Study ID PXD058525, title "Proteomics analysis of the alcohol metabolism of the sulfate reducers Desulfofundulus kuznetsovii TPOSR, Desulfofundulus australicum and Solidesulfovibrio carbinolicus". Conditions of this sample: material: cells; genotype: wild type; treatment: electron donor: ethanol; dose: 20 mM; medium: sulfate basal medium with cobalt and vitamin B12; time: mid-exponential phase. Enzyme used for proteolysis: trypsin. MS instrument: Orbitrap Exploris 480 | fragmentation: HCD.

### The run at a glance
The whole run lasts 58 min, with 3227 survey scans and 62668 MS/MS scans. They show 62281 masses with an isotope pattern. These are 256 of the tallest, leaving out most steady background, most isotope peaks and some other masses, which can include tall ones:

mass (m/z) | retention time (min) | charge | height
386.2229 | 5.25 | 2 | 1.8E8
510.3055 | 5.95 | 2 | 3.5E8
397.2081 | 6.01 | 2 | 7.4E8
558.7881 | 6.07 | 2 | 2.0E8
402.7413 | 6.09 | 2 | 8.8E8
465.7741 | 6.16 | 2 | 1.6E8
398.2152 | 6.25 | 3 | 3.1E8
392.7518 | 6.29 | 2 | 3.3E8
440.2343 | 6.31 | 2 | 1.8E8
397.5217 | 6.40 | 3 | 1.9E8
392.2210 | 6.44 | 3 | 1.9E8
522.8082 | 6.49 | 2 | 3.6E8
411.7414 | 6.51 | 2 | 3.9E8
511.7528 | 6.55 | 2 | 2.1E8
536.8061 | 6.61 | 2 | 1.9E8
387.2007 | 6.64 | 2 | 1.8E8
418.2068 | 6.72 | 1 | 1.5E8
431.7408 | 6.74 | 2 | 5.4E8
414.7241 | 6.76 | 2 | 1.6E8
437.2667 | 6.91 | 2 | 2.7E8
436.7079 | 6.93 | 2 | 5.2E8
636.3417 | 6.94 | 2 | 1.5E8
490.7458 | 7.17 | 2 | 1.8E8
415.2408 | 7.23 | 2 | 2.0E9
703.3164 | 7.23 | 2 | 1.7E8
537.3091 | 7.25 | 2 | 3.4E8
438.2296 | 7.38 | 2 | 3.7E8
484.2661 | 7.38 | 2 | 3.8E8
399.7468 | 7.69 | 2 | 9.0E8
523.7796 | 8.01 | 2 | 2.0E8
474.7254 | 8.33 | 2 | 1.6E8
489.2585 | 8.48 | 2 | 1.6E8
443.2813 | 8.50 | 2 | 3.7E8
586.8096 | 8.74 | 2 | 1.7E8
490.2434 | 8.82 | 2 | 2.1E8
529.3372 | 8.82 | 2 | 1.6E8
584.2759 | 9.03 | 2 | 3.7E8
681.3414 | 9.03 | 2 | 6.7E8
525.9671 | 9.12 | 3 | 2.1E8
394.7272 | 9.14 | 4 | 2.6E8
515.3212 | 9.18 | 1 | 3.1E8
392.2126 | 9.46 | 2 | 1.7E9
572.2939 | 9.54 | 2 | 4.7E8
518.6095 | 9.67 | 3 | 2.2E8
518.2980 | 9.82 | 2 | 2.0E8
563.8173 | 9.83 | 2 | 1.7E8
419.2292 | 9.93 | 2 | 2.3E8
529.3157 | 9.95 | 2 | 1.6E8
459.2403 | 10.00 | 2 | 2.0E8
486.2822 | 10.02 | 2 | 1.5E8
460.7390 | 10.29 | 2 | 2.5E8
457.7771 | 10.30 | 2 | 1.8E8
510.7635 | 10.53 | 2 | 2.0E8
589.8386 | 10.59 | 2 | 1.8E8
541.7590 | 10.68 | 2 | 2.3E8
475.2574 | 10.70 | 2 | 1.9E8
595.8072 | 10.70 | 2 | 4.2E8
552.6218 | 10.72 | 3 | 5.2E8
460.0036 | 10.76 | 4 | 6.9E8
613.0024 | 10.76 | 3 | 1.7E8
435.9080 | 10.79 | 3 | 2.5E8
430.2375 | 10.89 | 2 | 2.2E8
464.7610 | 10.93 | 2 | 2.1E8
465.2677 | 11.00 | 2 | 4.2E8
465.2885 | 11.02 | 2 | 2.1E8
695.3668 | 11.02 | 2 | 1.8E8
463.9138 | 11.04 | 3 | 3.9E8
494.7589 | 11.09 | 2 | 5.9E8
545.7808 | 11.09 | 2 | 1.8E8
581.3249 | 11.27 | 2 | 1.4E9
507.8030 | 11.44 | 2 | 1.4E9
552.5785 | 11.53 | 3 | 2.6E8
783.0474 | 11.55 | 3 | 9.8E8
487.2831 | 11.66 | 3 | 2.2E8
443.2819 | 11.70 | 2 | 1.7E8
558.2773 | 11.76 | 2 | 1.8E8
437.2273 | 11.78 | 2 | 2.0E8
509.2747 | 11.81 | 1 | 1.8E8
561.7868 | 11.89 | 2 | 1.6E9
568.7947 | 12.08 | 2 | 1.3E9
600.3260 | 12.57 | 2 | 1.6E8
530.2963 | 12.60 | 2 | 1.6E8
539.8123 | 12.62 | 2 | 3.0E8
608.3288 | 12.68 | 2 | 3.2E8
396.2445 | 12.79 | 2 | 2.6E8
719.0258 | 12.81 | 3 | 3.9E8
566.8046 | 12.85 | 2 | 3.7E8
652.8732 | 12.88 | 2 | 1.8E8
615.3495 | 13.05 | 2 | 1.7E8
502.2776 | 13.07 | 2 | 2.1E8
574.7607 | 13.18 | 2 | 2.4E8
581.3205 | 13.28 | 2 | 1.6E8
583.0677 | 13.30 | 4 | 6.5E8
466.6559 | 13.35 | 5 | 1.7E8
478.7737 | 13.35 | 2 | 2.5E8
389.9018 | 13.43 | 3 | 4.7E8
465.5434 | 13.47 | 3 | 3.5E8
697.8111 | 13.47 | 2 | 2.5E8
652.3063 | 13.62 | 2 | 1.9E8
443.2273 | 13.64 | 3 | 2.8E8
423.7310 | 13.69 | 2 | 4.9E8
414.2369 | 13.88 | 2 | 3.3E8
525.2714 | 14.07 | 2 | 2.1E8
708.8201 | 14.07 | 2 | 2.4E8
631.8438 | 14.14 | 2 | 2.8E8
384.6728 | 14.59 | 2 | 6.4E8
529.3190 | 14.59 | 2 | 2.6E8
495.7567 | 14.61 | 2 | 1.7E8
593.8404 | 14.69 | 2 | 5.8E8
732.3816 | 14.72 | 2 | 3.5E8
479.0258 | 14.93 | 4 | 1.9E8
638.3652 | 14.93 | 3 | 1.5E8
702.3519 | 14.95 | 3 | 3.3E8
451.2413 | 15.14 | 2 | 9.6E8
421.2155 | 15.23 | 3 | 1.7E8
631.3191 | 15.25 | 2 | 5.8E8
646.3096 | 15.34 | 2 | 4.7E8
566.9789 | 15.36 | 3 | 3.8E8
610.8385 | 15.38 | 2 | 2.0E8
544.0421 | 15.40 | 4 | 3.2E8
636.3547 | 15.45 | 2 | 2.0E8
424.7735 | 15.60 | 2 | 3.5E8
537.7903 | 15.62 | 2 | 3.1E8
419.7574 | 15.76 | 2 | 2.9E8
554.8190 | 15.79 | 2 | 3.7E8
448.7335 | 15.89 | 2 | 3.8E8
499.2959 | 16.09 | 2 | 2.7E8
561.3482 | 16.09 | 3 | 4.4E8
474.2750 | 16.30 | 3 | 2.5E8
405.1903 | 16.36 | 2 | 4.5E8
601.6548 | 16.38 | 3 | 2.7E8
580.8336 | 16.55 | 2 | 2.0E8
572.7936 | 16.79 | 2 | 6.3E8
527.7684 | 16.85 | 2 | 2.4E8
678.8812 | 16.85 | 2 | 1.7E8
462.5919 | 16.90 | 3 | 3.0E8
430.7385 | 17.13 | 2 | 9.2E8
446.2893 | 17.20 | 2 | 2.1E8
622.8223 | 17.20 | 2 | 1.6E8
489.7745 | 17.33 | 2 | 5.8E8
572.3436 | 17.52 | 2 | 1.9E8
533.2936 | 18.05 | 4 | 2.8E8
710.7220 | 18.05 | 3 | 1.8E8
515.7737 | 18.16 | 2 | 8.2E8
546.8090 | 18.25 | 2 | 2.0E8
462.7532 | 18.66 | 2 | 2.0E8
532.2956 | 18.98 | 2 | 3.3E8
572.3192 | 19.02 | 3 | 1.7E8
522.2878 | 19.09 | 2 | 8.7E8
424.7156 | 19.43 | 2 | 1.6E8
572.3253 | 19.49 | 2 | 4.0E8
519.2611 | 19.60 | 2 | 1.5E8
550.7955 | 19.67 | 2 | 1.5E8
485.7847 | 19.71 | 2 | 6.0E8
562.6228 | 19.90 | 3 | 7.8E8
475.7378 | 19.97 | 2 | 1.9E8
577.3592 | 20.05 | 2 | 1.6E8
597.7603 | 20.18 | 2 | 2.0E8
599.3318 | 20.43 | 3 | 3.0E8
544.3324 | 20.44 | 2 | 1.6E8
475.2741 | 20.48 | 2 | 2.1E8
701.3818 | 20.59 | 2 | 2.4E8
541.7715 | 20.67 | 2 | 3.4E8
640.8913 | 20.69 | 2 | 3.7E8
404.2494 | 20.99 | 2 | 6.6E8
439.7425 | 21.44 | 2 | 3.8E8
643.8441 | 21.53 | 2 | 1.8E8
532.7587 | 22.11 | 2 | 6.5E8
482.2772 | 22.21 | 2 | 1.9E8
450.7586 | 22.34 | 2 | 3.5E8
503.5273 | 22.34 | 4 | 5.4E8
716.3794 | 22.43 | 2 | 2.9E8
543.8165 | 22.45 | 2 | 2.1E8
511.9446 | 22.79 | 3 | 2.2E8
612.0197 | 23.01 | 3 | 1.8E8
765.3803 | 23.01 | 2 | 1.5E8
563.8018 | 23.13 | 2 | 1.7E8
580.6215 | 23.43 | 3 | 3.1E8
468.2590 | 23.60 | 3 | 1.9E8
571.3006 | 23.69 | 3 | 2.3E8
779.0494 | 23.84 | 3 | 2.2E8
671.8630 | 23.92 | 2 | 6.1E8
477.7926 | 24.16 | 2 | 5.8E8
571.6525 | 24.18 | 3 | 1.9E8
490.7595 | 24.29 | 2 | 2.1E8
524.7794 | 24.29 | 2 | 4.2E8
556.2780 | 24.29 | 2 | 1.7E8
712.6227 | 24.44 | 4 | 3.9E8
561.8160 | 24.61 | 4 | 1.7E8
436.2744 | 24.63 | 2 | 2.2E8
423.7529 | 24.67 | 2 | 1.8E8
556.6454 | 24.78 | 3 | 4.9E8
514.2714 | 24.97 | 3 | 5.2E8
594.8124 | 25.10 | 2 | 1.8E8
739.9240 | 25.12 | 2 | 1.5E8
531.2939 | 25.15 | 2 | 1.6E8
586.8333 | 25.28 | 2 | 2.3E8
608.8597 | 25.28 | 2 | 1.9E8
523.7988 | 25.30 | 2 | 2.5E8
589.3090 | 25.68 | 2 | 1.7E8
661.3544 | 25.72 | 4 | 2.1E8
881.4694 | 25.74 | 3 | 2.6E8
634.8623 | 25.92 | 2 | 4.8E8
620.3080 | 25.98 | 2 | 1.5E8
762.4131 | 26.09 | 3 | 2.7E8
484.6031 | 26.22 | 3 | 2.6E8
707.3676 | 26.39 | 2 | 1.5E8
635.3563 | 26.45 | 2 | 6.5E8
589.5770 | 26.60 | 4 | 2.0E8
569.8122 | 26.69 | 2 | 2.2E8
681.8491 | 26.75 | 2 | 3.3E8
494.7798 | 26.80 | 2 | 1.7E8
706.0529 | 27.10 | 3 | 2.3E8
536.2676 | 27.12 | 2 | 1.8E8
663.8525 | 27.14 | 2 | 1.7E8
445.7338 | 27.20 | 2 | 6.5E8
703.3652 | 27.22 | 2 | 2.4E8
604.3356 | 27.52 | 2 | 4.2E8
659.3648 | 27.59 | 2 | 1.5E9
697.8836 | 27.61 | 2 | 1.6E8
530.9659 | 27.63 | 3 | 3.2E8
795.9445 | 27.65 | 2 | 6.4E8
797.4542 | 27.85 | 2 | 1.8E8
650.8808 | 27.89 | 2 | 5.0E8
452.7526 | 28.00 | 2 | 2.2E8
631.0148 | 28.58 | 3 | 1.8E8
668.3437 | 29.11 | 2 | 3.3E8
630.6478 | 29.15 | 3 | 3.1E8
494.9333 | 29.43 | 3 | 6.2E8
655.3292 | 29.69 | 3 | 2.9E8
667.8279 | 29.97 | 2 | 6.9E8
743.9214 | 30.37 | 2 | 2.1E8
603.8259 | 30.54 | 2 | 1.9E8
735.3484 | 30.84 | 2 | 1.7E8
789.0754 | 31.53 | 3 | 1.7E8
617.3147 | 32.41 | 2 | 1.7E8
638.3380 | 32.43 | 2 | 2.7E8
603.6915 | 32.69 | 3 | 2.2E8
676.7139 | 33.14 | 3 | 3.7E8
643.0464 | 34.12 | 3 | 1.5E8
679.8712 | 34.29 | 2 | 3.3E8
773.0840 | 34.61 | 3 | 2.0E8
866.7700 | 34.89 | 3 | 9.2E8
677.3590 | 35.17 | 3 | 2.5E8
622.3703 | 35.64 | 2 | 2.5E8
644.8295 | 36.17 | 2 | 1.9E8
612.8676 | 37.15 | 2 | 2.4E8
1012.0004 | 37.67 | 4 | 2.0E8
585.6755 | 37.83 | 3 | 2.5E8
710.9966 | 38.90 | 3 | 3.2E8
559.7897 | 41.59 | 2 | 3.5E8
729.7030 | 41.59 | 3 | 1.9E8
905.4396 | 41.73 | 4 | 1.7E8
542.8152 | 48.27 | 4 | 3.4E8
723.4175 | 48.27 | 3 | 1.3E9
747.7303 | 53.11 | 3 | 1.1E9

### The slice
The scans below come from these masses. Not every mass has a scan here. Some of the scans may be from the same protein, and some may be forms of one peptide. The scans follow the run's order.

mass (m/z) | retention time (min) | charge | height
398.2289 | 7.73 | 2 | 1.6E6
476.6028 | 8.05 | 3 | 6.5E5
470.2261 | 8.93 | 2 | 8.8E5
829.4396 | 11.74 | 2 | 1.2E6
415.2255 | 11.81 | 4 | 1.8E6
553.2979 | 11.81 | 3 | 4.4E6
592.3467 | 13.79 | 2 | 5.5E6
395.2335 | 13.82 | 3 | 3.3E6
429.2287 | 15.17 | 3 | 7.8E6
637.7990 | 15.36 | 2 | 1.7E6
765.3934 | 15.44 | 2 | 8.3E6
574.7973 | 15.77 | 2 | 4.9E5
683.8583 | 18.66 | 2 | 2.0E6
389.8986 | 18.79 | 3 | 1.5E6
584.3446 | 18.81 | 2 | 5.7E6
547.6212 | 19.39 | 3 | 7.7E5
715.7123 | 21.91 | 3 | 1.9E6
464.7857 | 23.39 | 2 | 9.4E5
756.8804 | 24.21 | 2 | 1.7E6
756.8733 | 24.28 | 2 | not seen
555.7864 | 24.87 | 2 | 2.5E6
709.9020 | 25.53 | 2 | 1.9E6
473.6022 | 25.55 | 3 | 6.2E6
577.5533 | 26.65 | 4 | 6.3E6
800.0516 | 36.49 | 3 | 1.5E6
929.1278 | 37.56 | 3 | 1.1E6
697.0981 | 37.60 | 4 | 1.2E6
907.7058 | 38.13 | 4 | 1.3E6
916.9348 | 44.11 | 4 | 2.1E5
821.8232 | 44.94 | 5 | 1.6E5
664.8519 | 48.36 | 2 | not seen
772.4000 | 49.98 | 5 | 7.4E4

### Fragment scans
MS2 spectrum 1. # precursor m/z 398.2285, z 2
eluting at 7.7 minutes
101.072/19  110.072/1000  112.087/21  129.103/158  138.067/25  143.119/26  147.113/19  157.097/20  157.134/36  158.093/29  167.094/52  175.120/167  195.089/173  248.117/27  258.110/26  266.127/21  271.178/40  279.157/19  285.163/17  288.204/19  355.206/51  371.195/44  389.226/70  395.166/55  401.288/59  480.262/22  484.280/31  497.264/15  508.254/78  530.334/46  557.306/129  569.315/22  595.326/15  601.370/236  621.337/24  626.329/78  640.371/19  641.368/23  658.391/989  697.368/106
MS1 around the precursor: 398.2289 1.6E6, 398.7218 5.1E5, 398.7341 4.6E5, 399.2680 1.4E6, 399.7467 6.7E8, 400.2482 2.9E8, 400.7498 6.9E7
Matches:
1. HGAEILR	99%
Fragment annotation:
175.120,y1
288.204,y2
401.288,y3
530.334,y4
601.370,y5
658.391,y6
195.089,b2
266.127,b3
395.166,b4
508.254,b5
621.337,b6
158.093,y1-NH3
271.178,y2-NH3
641.368,y6-NH3
248.117,b3-H2O
167.094,a2
480.262,a5
389.226,precursor-H2O^2
258.110,int GAE
371.195,int GAEI
110.072,immonium H
112.087,immonium R-NH3

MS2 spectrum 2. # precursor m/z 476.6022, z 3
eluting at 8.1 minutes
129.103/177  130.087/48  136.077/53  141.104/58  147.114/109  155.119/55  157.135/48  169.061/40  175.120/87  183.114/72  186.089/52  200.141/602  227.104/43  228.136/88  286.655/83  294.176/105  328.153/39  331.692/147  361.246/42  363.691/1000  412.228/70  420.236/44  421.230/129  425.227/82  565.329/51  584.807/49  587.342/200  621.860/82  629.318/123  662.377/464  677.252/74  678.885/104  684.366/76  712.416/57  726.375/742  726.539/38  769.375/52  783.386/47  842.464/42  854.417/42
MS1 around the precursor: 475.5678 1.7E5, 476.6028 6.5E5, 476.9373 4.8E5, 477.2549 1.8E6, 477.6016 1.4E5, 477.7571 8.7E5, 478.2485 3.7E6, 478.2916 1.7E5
Matches:
1. ANLREKEPETLK	99%
Fragment annotation:
147.114,y1
361.246,y3
587.342,y5
294.176,y5^2
565.329,y9^2
621.860,y10^2
678.885,y11^2
186.089,b2
228.136,b4^2
712.416,b6
421.230,b7^2
584.807,b10^2
129.103,y1-H2O
130.087,y1-NH3
169.061,b2-NH3
412.228,b7-H2O^2
328.153,int PET

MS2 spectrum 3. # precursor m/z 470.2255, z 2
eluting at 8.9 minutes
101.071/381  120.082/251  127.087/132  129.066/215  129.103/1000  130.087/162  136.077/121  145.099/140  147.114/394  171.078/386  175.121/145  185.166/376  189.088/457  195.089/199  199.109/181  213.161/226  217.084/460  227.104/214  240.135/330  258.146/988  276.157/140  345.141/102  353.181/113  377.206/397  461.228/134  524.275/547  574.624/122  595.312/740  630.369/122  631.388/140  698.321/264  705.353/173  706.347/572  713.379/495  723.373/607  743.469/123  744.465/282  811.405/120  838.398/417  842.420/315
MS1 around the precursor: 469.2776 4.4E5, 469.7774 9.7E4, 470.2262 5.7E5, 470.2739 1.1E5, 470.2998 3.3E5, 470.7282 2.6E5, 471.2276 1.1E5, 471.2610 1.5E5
Matches:
1. TDQAFTEK	99%
Fragment annotation:
147.114,y1
276.157,y2
377.206,y3
524.275,y4
595.312,y5
723.373,y6
838.398,y7
217.084,b2
345.141,b3
129.103,y1-H2O
130.087,y1-NH3
258.146,y2-H2O
705.353,y6-H2O
706.347,y6-NH3
353.181,y6-H2O^2
189.088,a2
101.071,immonium Q
120.082,immonium F

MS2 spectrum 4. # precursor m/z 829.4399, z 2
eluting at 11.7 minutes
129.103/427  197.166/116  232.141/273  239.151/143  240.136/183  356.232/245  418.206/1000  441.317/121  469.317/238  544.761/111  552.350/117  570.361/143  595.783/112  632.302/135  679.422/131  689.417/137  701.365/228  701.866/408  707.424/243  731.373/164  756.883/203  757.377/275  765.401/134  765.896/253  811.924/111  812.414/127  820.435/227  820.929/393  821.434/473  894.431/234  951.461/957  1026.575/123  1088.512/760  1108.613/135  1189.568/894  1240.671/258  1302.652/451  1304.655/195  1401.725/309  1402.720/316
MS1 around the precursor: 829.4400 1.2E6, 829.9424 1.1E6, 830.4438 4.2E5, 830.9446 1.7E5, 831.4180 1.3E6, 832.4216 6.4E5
Matches:
1. KQVLTHGYVVDGEGR	99%
Fragment annotation:
232.141,y2
418.206,y4
632.302,y6
731.373,y7
894.431,y8
951.461,y9
1088.512,y10
544.761,y10^2
1189.568,y11
1302.652,y12
1401.725,y13
701.365,y13^2
765.401,y14^2
356.232,b3
469.317,b4
570.361,b5
707.424,b6
1026.575,b9
1240.671,b11
756.883,y14-NH3^2
239.151,b2-H2O
240.136,b2-NH3
552.350,b5-H2O
689.417,b6-H2O
1108.613,b10-NH3
820.435,precursor-H2O^2
820.929,precursor-NH3^2
821.434,precursor-NH3^2+i
1402.720,y13+i

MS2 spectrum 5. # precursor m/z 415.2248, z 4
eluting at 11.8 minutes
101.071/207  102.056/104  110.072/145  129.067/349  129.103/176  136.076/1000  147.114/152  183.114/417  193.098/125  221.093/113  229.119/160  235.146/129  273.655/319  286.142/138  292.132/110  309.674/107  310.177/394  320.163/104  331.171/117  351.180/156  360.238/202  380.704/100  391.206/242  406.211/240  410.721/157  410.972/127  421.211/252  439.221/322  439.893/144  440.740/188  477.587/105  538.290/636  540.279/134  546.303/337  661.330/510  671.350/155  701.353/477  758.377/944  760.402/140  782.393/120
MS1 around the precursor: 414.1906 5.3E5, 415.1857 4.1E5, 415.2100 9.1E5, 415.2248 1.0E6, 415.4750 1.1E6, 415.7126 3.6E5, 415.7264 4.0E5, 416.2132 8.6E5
Matches:
1. QVLTHGYVVDGEGRK	99%
Fragment annotation:
147.114,y1
360.238,y3
546.303,y5
273.655,y5^2
661.330,y6
331.171,y6^2
760.402,y7
380.704,y7^2
540.279,y10^2
406.211,y11^3
439.893,y12^3
477.587,y13^3
129.103,y1-H2O
309.674,b6-H2O^2
782.393,b7-NH3
391.206,b7-H2O^2
440.740,b8-H2O^2
101.071,a1
410.721,precursor-H2O^4
410.972,precursor-NH3^4
193.098,int GY-CO
221.093,int GY
320.163,int GYV
102.056,immonium E
110.072,immonium H
136.076,immonium Y
Likely interfering peptide: AGYVEYK/2 at m/z 415.21, with b2 129.067, b3 292.132, y2 310.177, y3 439.221, y4 538.290, y5 701.353, y6 758.377

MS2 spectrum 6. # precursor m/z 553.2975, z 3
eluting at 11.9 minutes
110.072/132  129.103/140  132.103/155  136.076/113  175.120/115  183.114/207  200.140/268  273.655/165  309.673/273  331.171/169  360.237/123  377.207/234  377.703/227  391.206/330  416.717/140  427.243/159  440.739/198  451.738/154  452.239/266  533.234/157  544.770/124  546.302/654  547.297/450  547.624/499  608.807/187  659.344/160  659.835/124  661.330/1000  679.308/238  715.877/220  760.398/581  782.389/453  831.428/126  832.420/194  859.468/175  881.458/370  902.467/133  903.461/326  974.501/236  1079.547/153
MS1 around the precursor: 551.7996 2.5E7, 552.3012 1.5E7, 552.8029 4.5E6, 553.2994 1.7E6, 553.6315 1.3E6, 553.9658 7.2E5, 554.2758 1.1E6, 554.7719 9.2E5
Same neutral mass as scan 5, at another charge and at about the same time. Recurring here: scan 5's y3, y5, y5^2, y6, y6^2 and y7.
Matches:
1. QVLTHGYVVDGEGRK	99%
Fragment annotation:
360.237,y3
546.302,y5
273.655,y5^2
661.330,y6
331.171,y6^2
760.398,y7
859.468,y8
1079.547,y10
608.807,y11^2
715.877,y13^2
129.103,y1-H2O
309.673,b6-H2O^2
782.389,b7-NH3
391.206,b7-H2O^2
881.458,b8-NH3
440.739,b8-H2O^2
200.140,a2
547.297,precursor-H2O^3
547.624,precursor-NH3^3
110.072,immonium H
136.076,immonium Y

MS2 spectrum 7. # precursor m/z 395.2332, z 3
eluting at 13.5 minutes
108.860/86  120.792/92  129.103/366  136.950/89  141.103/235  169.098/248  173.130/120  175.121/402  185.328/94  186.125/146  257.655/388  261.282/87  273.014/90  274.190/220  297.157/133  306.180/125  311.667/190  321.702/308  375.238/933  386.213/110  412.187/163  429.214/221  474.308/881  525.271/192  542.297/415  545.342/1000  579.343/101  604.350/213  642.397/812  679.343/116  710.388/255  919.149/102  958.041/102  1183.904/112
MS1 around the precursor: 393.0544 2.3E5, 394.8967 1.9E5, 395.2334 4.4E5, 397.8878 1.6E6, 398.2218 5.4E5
Matches:
1. GKENLPAVTVR	99%
Fragment annotation:
175.121,y1
274.190,y2
375.238,y3
474.308,y4
545.342,y5
642.397,y6
321.702,y6^2
186.125,b2
429.214,b4
542.297,b5
710.388,b7
169.098,b2-NH3
297.157,b3-H2O
412.187,b4-NH3
525.271,b5-NH3
311.667,b6-NH3^2

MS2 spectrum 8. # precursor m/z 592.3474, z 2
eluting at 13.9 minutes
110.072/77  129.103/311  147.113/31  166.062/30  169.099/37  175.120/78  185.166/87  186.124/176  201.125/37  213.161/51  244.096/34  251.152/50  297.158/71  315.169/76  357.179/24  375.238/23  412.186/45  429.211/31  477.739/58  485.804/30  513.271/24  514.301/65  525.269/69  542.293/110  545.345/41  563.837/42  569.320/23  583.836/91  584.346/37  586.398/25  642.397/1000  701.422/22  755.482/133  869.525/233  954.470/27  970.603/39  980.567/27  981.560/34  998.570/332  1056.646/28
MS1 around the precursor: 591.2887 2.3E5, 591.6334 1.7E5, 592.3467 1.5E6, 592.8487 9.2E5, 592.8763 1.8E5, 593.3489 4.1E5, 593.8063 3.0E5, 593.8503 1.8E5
Same neutral mass as scan 7, at another charge and at about the same time. Shared peaks include scan 7's b2, b4, b5, y1, y3, y5 and y6.
Matches:
1. GKENLPAVTVR	99%
Fragment annotation:
175.120,y1
375.238,y3
545.345,y5
642.397,y6
755.482,y7
869.525,y8
998.570,y9
563.837,y10^2
186.124,b2
315.169,b3
429.211,b4
542.293,b5
980.567,y9-H2O
169.099,b2-NH3
297.158,b3-H2O
412.186,b4-NH3
525.269,b5-NH3
514.301,a5
583.836,precursor-NH3^2
201.125,int VT
244.096,int EN
357.179,int ENL

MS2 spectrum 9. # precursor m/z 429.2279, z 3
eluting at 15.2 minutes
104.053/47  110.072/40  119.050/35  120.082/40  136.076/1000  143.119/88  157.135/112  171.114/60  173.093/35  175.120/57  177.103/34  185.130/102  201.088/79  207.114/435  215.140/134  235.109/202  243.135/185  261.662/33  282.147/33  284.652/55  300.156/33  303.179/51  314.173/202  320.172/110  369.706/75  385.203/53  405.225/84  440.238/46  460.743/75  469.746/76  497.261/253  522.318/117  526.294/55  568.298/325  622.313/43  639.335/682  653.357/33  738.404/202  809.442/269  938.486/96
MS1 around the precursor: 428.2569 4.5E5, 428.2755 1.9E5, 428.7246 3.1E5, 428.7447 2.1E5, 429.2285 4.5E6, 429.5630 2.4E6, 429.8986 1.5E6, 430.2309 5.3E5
Matches:
1. YALEAVAAGHQR	99%
Fragment annotation:
175.120,y1
303.179,y2
440.238,y3
497.261,y4
568.298,y5
284.652,y5^2
639.335,y6
320.172,y6^2
738.404,y7
369.706,y7^2
809.442,y8
405.225,y8^2
938.486,y9
469.746,y9^2
526.294,y10^2
235.109,b2
622.313,y6-NH3
460.743,y9-H2O^2
207.114,a2
143.119,int AV-CO
157.135,int AL-CO
171.114,int AV
173.093,int EA-CO
185.130,int AL
201.088,int EA
215.140,int LE-CO
243.135,int LE
282.147,int EAV-H2O
300.156,int EAV
314.173,int ALE
110.072,immonium H
136.076,immonium Y

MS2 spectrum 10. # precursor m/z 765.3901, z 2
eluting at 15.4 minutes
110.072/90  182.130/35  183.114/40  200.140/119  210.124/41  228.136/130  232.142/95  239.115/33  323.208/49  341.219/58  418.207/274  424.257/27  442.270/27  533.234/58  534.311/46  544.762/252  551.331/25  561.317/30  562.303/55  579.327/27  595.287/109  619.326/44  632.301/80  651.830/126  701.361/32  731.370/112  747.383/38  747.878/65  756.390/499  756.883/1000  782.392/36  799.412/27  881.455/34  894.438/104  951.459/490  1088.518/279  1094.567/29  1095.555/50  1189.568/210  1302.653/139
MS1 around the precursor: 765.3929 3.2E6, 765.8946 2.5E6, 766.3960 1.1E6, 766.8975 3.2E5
Compared with scan 4, this peptide measures about 128.10 Da lighter. Shared peaks include that scan's y7, y8, y9, y10, y10^2, y11, y12 and y13^2. Shifted by that mass: scan 4's b3 to 228.136 (b2 here), b4 to 341.219 (b3 here), b5 to 442.270 (b4 here), b6 to 579.327 (b5 here).
Matches:
1. QVLTHGYVVDGEGR	90%
Fragment annotation:
232.142,y2
418.207,y4
533.234,y5
632.301,y6
731.370,y7
894.438,y8
951.459,y9
1088.518,y10
544.762,y10^2
1189.568,y11
595.287,y11^2
1302.653,y12
651.830,y12^2
701.361,y13^2
228.136,b2
341.219,b3
442.270,b4
579.327,b5
799.412,b7
210.124,b2-H2O
323.208,b3-H2O
424.257,b4-H2O
561.317,b5-H2O
562.303,b5-NH3
619.326,b6-NH3
782.392,b7-NH3
881.455,b8-NH3
1094.567,b10-H2O
1095.555,b10-NH3
200.140,a2
551.331,a5
756.390,precursor-H2O^2
756.883,precursor-NH3^2
239.115,int TH
110.072,immonium H

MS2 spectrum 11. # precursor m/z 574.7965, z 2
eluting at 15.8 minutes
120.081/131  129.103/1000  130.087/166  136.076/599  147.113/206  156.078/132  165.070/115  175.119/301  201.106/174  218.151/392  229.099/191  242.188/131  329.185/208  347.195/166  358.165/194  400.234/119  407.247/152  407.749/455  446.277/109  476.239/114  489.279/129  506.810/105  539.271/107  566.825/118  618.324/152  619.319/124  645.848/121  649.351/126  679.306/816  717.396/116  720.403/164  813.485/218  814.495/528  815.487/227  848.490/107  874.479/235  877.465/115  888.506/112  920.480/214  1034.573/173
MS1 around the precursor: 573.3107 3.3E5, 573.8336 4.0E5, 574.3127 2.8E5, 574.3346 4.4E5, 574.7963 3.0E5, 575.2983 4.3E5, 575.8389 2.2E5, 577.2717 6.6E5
Matches: not identified

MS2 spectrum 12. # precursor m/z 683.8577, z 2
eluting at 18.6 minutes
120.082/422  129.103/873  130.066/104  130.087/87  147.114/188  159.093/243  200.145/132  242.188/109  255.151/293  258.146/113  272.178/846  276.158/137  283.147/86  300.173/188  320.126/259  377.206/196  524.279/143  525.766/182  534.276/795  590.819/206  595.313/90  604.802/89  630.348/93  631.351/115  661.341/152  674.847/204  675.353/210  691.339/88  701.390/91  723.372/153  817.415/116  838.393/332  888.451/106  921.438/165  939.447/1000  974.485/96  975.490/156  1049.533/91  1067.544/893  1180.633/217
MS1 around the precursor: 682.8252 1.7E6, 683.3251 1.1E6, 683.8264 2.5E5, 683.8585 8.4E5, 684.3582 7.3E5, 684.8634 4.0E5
Relative to scan 3, the neutral mass is about 427.26 Da heavier. The peaks in common include that scan's y1, y2, y3, y4, y5, y6 and y7.
Matches:
1. WLKTDQAFTEK	99%
Fragment annotation:
147.114,y1
276.158,y2
377.206,y3
524.279,y4
595.313,y5
723.372,y6
838.393,y7
939.447,y8
1067.544,y9
534.276,y9^2
1180.633,y10
590.819,y10^2
300.173,b2
129.103,y1-H2O
130.087,y1-NH3
258.146,y2-H2O
921.438,y8-H2O
1049.533,y9-H2O
525.766,y9-NH3^2
272.178,a2
674.847,precursor-H2O^2
242.188,int LK
120.082,immonium F
159.093,immonium W
675.353,precursor-H2O^2+i
Likely interfering peptide: FGDASADAPSELKG/2 at m/z 682.83, with b3 320.126, y6 630.348, y7 701.390, y10 974.485

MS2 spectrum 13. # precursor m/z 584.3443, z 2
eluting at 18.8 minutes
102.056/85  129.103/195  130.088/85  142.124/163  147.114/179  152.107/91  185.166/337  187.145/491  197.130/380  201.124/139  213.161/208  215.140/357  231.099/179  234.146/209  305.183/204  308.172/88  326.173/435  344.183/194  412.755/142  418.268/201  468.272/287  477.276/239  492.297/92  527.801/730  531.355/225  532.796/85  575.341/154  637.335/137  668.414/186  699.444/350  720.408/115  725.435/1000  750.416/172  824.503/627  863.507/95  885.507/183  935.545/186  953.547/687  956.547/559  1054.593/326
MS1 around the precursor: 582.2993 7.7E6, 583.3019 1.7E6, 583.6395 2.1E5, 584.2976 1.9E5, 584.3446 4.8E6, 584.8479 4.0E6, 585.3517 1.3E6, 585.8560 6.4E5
Matches:
1. LTEVGHLLASK	99%
Fragment annotation:
147.114,y1
234.146,y2
305.183,y3
418.268,y4
531.355,y5
668.414,y6
725.435,y7
824.503,y8
412.755,y8^2
953.547,y9
477.276,y9^2
1054.593,y10
527.801,y10^2
215.140,b2
344.183,b3
637.335,b6
750.416,b7
863.507,b8
129.103,y1-H2O
130.088,y1-NH3
935.545,y9-H2O
468.272,y9-H2O^2
197.130,b2-H2O
326.173,b3-H2O
187.145,a2
575.341,precursor-H2O^2
231.099,int TE
308.172,int GHL
102.056,immonium E

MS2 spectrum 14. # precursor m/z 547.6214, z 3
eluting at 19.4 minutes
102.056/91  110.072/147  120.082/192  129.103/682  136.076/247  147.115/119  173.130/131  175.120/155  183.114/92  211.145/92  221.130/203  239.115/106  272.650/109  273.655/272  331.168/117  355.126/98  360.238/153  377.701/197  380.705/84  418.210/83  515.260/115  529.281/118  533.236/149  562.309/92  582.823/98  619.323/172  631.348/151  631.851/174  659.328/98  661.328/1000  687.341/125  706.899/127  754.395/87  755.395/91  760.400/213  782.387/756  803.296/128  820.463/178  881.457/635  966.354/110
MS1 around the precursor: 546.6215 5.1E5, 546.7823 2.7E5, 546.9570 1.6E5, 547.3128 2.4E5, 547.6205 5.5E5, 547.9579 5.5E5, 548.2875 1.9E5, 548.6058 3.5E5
Relative to scan 5, the neutral mass is about 17.03 Da lighter. The peaks in common include that scan's y1, y3, y5^2, y6, y6^2, y7 and y7^2.
Matches:
1. (pyro)-QVLTHGYVVDGEGRK	99%
Fragment annotation:
147.115,y1
360.238,y3
273.655,y5^2
661.328,y6
331.168,y6^2
760.400,y7
380.705,y7^2
659.328,y12^2
562.309,b5
619.323,b6
782.387,b7
881.457,b8
129.103,y1-H2O
529.281,y5-NH3
272.650,b5-H2O^2
183.114,a2
754.395,a7
239.115,int TH
102.056,immonium E
110.072,immonium H
136.076,immonium Y

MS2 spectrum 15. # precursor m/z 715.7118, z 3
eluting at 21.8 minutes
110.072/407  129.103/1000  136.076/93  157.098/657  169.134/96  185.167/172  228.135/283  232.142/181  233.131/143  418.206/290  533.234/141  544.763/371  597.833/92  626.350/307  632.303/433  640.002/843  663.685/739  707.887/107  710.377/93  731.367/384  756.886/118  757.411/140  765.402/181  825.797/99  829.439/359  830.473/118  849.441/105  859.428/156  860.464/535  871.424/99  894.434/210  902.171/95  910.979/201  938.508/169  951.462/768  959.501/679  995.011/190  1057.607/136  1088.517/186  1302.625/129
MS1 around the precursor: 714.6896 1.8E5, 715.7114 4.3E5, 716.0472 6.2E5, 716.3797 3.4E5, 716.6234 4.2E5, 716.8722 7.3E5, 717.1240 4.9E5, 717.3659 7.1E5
Against scan 4, the neutral mass is about 487.25 Da heavier. The peaks in common include scan 4's y4, y6, y7, y8, y9, y10, y10^2 and y14^2. Shifted by that mass: that scan's b5 to 1057.607 (b10 here).
Matches:
1. GVAPYKQVLTHGYVVDGEGR	99%
Fragment annotation:
232.142,y2
418.206,y4
533.234,y5
632.303,y6
731.367,y7
894.434,y8
951.462,y9
1088.517,y10
544.763,y10^2
765.402,y14^2
829.439,y15^2
910.979,y16^2
959.501,y17^2
640.002,y17^3
995.011,y18^2
663.685,y18^3
157.098,b2
228.135,b3
1057.607,b10
597.833,b11^2
626.350,b12^2
707.887,b13^2
757.411,b14^2
756.886,y14-NH3^2
129.103,a2
110.072,immonium H
136.076,immonium Y

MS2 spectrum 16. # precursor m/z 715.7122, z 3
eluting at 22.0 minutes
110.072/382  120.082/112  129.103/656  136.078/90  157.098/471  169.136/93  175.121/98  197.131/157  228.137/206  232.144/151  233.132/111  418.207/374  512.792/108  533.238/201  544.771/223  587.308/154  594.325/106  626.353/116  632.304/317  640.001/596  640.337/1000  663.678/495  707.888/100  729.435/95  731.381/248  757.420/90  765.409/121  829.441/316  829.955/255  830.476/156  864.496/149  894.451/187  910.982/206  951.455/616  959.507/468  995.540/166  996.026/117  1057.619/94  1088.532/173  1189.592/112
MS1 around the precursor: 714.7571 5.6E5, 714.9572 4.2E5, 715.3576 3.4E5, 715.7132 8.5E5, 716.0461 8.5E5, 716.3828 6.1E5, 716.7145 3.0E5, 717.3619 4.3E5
Same precursor as scan 15 and at about the same time. Recurring here: that scan's y8, y9, y10, y10^2, y14^2, y15^2, y16^2 and y17^2.
Matches:
1. GVAPYKQVLTHGYVVDGEGR	99%
Fragment annotation:
175.121,y1
232.144,y2
418.207,y4
533.238,y5
632.304,y6
731.381,y7
894.451,y8
951.455,y9
1088.532,y10
544.771,y10^2
1189.592,y11
765.409,y14^2
829.441,y15^2
910.982,y16^2
959.507,y17^2
157.098,b2
228.137,b3
1057.619,b10
626.353,b12^2
707.888,b13^2
757.420,b14^2
129.103,a2
729.435,int PYKQVL
110.072,immonium H
136.078,immonium Y

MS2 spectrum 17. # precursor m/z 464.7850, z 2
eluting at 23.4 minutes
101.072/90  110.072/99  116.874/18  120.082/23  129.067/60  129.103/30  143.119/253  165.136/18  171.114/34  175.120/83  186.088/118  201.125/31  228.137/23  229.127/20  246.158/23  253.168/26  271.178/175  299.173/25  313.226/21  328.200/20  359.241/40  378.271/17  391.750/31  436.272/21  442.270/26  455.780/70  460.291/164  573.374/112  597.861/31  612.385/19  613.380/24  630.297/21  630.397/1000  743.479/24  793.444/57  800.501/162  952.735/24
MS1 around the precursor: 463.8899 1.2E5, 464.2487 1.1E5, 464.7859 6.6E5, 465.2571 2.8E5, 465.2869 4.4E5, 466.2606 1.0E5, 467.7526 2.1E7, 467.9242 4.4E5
Matches:
1. QGLGTALIR	98%
Fragment annotation:
175.120,y1
573.374,y5
630.397,y6
743.479,y7
800.501,y8
186.088,b2
299.173,b3
612.385,y6-H2O
391.750,y8-H2O^2
101.072,a1
271.178,a3
455.780,precursor-H2O^2
143.119,int GL-CO
171.114,int GL
228.137,int GLG

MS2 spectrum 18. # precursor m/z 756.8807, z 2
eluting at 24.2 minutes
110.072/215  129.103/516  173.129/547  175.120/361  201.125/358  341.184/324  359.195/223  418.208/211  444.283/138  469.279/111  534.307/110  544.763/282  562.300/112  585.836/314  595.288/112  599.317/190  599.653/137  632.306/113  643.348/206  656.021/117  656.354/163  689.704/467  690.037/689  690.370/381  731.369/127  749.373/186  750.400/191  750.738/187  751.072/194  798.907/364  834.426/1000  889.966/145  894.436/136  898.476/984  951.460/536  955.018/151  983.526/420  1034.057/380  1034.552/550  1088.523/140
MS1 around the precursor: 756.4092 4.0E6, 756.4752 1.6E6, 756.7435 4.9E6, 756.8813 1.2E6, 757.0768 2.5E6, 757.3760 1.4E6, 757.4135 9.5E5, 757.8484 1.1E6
Relative to scan 10, the neutral mass is about 17.02 Da lighter. The peaks in common include scan 10's y4, y6, y7, y8, y9, y10, y10^2 and y11^2. Shifted by that mass: scan 10's b5 to 562.300.
Matches:
1. (pyro)-QVLTHGYVVDGEGR	99%
Fragment annotation:
175.120,y1
418.208,y4
632.306,y6
731.369,y7
894.436,y8
951.460,y9
1088.523,y10
544.763,y10^2
595.288,y11^2
562.300,b5
534.307,a5
110.072,immonium H

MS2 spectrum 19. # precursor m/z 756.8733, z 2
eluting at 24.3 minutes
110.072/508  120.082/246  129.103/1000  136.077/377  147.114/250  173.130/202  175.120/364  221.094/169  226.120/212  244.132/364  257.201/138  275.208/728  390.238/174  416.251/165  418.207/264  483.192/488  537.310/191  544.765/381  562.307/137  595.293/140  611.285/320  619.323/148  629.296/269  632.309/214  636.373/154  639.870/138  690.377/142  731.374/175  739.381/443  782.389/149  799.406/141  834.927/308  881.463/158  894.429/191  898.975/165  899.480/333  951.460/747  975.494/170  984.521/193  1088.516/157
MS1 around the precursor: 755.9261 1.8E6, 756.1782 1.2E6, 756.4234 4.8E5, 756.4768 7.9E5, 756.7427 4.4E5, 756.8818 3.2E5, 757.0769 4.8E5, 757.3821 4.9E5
Same precursor as scan 18 and at about the same time. Recurring here: that scan's y4, y6, y7, y8, y9, y10, y10^2 and y11^2.
Matches:
1. (pyro)-QVLTHGYVVDGEGR	90%
Fragment annotation:
175.120,y1
418.207,y4
632.309,y6
731.374,y7
894.429,y8
951.460,y9
1088.516,y10
544.765,y10^2
595.293,y11^2
562.307,b5
619.323,b6
782.389,b7
881.463,b8
110.072,immonium H
136.077,immonium Y

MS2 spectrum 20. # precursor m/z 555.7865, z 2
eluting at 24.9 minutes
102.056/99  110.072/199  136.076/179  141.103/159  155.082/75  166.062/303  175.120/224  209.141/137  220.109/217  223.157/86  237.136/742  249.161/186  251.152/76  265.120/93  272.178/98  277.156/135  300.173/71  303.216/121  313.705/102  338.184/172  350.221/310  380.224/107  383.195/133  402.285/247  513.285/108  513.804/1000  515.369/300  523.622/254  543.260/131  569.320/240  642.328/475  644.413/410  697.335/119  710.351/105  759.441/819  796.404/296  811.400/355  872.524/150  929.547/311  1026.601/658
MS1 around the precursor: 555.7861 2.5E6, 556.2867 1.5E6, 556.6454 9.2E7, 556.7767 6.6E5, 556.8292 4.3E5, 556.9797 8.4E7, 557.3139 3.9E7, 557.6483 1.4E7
Matches:
1. LWTSAVDYR	90%
Fragment annotation:
175.120,y1
338.184,y2
710.351,y6
811.400,y7
300.173,b2
272.178,a2
136.076,immonium Y
Likely interfering peptide: VHIYEPGLDELVKR/3 at m/z 556.65, with b2 237.136, y2 303.216, b3 350.221, y3 402.285, b4 513.285, y4 515.369, b5 642.328, y5 644.413, y6 759.441, b7 796.404, y7 872.524, y8 929.547, y9 1026.601

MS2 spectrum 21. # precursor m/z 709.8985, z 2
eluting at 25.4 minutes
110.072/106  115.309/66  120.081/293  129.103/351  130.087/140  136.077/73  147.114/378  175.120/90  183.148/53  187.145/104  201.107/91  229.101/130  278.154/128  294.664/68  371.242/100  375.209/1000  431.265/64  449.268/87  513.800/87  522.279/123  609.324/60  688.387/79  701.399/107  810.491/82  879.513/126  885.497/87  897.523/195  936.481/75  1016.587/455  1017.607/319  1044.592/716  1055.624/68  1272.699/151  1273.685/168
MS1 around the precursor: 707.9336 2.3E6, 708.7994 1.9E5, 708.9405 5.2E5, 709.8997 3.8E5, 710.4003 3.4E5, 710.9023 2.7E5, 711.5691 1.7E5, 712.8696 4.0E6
Matches:
1. TLRLPQTSFPMK	99%
Fragment annotation:
147.114,y1
278.154,y2
375.209,y3
522.279,y4
371.242,b3
810.491,b7
897.523,b8
449.268,b8^2
1044.592,b9
1272.699,b11
129.103,y1-H2O
130.087,y1-NH3
879.513,b8-H2O
513.800,b9-H2O^2
187.145,a2
201.107,int PM-CO
229.101,int PM
120.081,immonium F

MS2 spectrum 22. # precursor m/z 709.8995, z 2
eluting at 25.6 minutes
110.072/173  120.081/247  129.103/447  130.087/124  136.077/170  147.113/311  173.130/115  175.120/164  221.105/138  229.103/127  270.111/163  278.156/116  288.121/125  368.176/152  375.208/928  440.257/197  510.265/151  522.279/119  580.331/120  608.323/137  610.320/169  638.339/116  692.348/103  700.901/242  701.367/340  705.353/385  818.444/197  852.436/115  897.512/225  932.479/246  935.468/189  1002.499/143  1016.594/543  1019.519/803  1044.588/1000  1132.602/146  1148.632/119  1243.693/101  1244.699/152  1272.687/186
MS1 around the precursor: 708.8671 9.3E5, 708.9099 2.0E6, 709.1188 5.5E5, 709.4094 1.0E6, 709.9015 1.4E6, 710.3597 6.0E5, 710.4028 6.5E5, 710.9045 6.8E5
Same precursor as scan 21 and at about the same time. The peaks in common include that scan's b8, b9, b11, y1, y2, y3 and y4.
Matches:
1. TLRLPQTSFPMK	90%
Fragment annotation:
147.113,y1
278.156,y2
375.208,y3
522.279,y4
935.468,y8
897.512,b8
1044.588,b9
1272.687,b11
129.103,y1-H2O
130.087,y1-NH3
692.348,y6-H2O
440.257,b8-H2O^2
1016.594,a9
700.901,precursor-H2O^2
229.103,int PM
120.081,immonium F

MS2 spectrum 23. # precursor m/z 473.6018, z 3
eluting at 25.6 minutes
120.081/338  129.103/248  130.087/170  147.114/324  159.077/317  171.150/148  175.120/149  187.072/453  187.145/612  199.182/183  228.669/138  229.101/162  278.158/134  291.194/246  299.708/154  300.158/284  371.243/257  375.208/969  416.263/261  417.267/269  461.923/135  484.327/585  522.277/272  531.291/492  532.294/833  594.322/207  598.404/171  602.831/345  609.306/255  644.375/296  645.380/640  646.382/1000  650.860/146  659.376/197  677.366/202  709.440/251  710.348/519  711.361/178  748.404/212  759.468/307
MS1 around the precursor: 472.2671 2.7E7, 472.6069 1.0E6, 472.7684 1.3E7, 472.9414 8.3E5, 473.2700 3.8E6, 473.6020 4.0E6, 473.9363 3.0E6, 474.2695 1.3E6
Same neutral mass as scan 22, in a different charge state and at about the same time. Recurring here: that scan's y1, y2, y3 and y4.
Matches:
1. TLRLPQTSFPMK	99%
Fragment annotation:
147.114,y1
278.158,y2
375.208,y3
522.277,y4
609.306,y5
602.831,y10^2
659.376,y11^2
371.243,b3
484.327,b4
291.194,b5^2
709.440,b6
129.103,y1-H2O
130.087,y1-NH3
594.322,y10-NH3^2
650.860,y11-NH3^2
187.145,a2
229.101,int PM
120.081,immonium F
Likely interfering peptide: DALIDGLAR/2 at m/z 472.27, with y1 175.120, b2 187.072, b3 300.158, y4 416.263, y5 531.291, y6 644.375

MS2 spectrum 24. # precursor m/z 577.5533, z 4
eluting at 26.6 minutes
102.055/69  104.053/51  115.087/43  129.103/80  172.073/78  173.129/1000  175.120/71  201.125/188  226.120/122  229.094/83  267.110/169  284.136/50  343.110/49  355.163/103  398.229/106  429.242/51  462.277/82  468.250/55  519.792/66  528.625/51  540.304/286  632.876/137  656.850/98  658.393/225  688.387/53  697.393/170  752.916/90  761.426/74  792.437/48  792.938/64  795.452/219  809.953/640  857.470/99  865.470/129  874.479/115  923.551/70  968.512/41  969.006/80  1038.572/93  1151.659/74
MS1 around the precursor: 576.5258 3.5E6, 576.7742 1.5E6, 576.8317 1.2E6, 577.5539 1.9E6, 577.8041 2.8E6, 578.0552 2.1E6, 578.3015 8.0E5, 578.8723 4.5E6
Matches:
1. SLGNGMEPQEIIDKHGAEILR	99%
Fragment annotation:
175.120,y1
658.393,y6
795.452,y7
398.229,y7^2
923.551,y8
462.277,y8^2
1038.572,y9
519.792,y9^2
1151.659,y10
632.876,y11^2
697.393,y12^2
761.426,y13^2
809.953,y14^2
540.304,y14^3
874.479,y15^2
968.512,y17^2
201.125,b2
688.387,y12-H2O^2
752.916,y13-NH3^2
865.470,y15-H2O^2
355.163,b4-NH3
173.129,a2
172.073,int GN
226.120,int PQ
229.094,int GNG
468.250,int PQEI
102.055,immonium E
104.053,immonium M
969.006,y17^2+i

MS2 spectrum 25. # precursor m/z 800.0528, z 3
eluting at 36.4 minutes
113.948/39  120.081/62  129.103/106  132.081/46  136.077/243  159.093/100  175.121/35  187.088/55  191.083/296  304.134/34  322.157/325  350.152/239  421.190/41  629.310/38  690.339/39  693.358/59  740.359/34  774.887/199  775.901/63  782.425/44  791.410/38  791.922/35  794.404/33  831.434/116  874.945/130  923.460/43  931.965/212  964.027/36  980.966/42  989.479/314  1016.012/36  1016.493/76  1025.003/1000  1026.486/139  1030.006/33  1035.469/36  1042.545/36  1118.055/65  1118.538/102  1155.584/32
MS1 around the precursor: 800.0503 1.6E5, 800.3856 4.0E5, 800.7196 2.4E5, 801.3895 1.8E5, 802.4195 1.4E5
Matches:
1. YWADNSIYQAMLEARENAPR	99%
Fragment annotation:
175.121,y1
693.358,y12^2
774.887,y13^2
831.434,y14^2
874.945,y15^2
931.965,y16^2
989.479,y17^2
1025.003,y18^2
1118.055,y19^2
350.152,b2
421.190,b3
923.460,y16-NH3^2
980.966,y17-NH3^2
1016.012,y18-H2O^2
1016.493,y18-NH3^2
322.157,a2
136.077,immonium Y
159.093,immonium W

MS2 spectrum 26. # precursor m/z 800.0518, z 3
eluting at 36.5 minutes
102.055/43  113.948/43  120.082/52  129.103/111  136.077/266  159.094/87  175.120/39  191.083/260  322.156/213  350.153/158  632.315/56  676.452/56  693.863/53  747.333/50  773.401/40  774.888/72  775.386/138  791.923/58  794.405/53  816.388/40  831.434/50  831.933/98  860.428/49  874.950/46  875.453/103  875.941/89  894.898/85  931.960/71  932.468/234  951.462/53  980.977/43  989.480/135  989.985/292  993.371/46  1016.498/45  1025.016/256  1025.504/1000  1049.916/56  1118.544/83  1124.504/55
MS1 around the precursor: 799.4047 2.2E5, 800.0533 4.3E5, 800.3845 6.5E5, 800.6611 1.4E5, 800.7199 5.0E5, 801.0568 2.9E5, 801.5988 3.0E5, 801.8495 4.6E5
The same precursor as scan 25 and at about the same time. Shared peaks include that scan's b2, y1, y13^2, y14^2, y15^2, y16^2, y17^2 and y18^2.
Matches:
1. YWADNSIYQAMLEARENAPR	90%
Fragment annotation:
175.120,y1
774.888,y13^2
831.434,y14^2
874.950,y15^2
931.960,y16^2
989.480,y17^2
1025.016,y18^2
350.153,b2
980.977,y17-NH3^2
1016.498,y18-NH3^2
322.156,a2
102.055,immonium E
136.077,immonium Y
159.094,immonium W
831.933,y14^2+i
989.985,y17^2+i

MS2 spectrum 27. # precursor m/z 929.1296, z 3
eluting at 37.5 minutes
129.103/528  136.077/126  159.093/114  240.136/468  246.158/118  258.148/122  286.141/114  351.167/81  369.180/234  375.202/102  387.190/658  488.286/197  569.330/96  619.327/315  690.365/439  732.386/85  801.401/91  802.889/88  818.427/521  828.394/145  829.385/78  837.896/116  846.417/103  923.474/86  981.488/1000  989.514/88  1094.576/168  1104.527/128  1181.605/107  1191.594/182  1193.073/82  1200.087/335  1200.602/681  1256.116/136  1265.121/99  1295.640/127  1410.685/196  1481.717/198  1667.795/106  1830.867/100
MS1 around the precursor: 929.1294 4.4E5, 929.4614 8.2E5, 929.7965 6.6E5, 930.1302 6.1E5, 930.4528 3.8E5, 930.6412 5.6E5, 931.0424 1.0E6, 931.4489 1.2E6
Matches:
1. EKEPETLKYWADNSIYQAMLEAR	99%
Fragment annotation:
246.158,y2
375.202,y3
488.286,y4
619.327,y5
690.365,y6
818.427,y7
981.488,y8
1094.576,y9
1181.605,y10
1295.640,y11
1410.685,y12
1481.717,y13
1667.795,y14
1830.867,y15
1200.087,y20^2
258.148,b2
387.190,b3
802.889,b13^2
801.401,y7-NH3
1191.594,y20-NH3^2
1256.116,y21-NH3^2
240.136,b2-H2O
369.180,b3-H2O
837.896,b14-NH3^2
569.330,int PETLK
136.077,immonium Y
159.093,immonium W

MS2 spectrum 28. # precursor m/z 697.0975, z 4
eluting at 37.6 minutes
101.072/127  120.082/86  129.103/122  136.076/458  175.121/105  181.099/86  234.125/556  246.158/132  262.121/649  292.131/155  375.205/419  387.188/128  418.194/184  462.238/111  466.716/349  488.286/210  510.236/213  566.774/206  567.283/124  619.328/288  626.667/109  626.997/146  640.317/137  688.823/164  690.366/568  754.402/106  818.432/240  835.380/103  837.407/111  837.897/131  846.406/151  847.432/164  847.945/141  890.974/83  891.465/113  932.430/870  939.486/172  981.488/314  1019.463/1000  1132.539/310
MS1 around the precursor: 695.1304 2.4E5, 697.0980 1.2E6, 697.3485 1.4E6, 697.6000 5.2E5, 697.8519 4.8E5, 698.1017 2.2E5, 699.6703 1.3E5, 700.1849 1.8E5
Same neutral mass as scan 27, in a different charge state and at about the same time. The peaks in common include that scan's b3, y2, y3, y4, y5, y6, y7 and y8.
Matches:
1. EKEPETLKYWADNSIYQAMLEAR	90%
Fragment annotation:
175.121,y1
246.158,y2
375.205,y3
488.286,y4
619.328,y5
690.366,y6
818.432,y7
981.488,y8
387.188,b3
846.406,b14^2
837.407,b14-H2O^2
837.897,b14-NH3^2
101.072,immonium Q
136.076,immonium Y

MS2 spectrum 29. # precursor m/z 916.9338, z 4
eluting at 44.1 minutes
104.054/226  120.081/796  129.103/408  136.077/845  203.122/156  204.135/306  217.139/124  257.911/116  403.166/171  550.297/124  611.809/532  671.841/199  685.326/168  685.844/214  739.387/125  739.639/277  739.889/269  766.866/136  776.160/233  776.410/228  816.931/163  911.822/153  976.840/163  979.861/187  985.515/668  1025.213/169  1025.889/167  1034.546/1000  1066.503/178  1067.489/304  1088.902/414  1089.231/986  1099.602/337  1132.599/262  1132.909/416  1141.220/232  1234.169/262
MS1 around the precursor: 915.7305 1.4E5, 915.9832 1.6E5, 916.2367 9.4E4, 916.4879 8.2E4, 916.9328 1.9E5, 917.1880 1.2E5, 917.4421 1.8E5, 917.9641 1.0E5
Matches: not identified

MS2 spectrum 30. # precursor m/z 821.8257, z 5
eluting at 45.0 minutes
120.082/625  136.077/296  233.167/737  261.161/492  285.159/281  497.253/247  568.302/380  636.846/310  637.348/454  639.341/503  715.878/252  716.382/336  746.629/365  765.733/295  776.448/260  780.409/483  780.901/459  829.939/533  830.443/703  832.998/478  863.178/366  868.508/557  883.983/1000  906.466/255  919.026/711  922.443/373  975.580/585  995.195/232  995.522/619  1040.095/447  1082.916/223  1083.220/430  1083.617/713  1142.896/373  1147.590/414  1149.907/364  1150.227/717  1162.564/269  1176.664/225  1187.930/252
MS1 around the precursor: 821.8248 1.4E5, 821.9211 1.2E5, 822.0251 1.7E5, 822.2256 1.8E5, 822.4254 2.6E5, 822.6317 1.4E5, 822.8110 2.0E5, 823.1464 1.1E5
Relative to scan 9, the neutral mass is about 2819.43 Da heavier. Shared peaks include that scan's y4, y5 and y6.
Matches:
1. FILGNLSDFDPAVHDVAPADMLPLDRYALEAVAAGHQR	60%
2. another sequence or form	40%
Fragment annotation:
497.253,y4
568.302,y5
639.341,y6
883.983,y16^2
1147.590,y21^2
995.195,y28^3
1149.907,y32^3
261.161,b2
906.466,b17^2
233.167,a2
285.159,int LGN
716.382,int PLDRYA
120.082,immonium F
136.077,immonium Y
995.522,y28^3+i

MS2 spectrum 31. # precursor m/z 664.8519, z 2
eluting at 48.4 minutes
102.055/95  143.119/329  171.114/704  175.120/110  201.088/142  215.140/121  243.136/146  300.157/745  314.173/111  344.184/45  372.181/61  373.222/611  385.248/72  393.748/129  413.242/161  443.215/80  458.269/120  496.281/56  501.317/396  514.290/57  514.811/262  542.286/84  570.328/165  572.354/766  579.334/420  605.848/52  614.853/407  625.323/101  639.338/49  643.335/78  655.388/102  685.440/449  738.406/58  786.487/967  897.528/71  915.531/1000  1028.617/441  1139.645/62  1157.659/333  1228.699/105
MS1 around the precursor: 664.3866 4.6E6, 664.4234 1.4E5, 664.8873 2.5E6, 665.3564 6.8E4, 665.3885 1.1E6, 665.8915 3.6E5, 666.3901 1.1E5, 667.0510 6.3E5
Matches: unassigned

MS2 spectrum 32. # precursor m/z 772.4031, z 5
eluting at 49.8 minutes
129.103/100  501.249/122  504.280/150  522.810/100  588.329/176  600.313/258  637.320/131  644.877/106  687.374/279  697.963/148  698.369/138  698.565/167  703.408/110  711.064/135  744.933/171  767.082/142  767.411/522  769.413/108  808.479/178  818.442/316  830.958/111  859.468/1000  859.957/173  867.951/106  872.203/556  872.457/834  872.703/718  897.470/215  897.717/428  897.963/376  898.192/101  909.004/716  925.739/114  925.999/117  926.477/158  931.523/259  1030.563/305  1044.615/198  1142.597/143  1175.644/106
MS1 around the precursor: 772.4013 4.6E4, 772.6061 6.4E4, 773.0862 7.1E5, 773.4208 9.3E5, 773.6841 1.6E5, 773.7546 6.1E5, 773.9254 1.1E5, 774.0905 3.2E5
Matches: no confident match
A peptide near this m/z would explain some peaks: WADKVGGDISIMLLDKASLER/3 at m/z 773.08, with b4 501.249, y4 504.280, b5 600.313, y6 703.408, y7 818.442, y8 931.523, y10 1175.644

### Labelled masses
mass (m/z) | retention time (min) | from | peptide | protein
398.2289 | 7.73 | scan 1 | HGAEILR | ileS
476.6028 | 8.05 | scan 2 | ANLREKEPETLK | ileS
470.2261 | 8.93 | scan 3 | TDQAFTEK | Septum formation initiator family protein (A0A4P6HKW3)
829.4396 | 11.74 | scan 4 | KQVLTHGYVVDGEGR | ileS
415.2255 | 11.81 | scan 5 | QVLTHGYVVDGEGRK | ileS
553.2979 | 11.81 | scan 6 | QVLTHGYVVDGEGRK | ileS
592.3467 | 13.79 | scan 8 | GKENLPAVTVR | ileS
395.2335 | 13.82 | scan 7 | GKENLPAVTVR | ileS
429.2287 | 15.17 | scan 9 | YALEAVAAGHQR | ileS
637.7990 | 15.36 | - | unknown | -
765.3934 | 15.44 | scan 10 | QVLTHGYVVDGEGR | ileS
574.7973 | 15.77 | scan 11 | unknown | -
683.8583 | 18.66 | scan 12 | WLKTDQAFTEK | Septum formation initiator family protein (A0A4P6HKW3)
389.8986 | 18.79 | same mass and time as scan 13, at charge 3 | LTEVGHLLASK | ileS
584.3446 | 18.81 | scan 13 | LTEVGHLLASK | ileS
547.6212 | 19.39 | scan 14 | (pyro)-QVLTHGYVVDGEGRK | ileS
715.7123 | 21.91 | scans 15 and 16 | GVAPYKQVLTHGYVVDGEGR | ileS
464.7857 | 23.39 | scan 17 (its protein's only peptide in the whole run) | QGLGTALIR | N-acetyltransferase (A0A4P6HV26) (rests on one peptide)
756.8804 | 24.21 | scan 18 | (pyro)-QVLTHGYVVDGEGR | ileS
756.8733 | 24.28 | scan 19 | (pyro)-QVLTHGYVVDGEGR | ileS
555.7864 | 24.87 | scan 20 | LWTSAVDYR | ileS
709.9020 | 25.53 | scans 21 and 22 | TLRLPQTSFPMK | ileS
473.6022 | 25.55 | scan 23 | TLRLPQTSFPMK | ileS
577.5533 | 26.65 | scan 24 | SLGNGMEPQEIIDKHGAEILR | ileS
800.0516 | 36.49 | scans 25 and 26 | YWADNSIYQAMLEARENAPR | ileS
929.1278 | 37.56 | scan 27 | EKEPETLKYWADNSIYQAMLEAR | ileS
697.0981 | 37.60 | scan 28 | EKEPETLKYWADNSIYQAMLEAR | ileS
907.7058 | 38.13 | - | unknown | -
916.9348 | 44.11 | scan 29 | unknown | -
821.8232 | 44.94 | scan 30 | FILGNLSDFDPAVHDVAPADMLPLDRYALEAVAAGHQR (uncertain) | ileS, if the peptide is right
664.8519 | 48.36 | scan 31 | unknown | -
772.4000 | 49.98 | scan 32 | unknown | -

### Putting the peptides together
- Scans 1, 2, 4, 5, 6, 7, 8, 9, 10, 13, 14, 15, 16, 18, 19, 20, 21, 22, 23, 24, 25, 26, 27 and 28: 14 peptides of Isoleucine--tRNA ligase (ileS, A0A4P6HQX8, Solidesulfovibrio carbinolicus). These scans cover residues 8-51, 115-125, 386-396, 589-609, 613-642 and 694-705 of its 940 residues. Scan 30 may belong here too.
- Scans 3 and 12: 2 peptides of Septum formation initiator family protein (C3Y92_10355, A0A4P6HKW3, Solidesulfovibrio carbinolicus). These scans cover residues 62-72 of its 112 residues.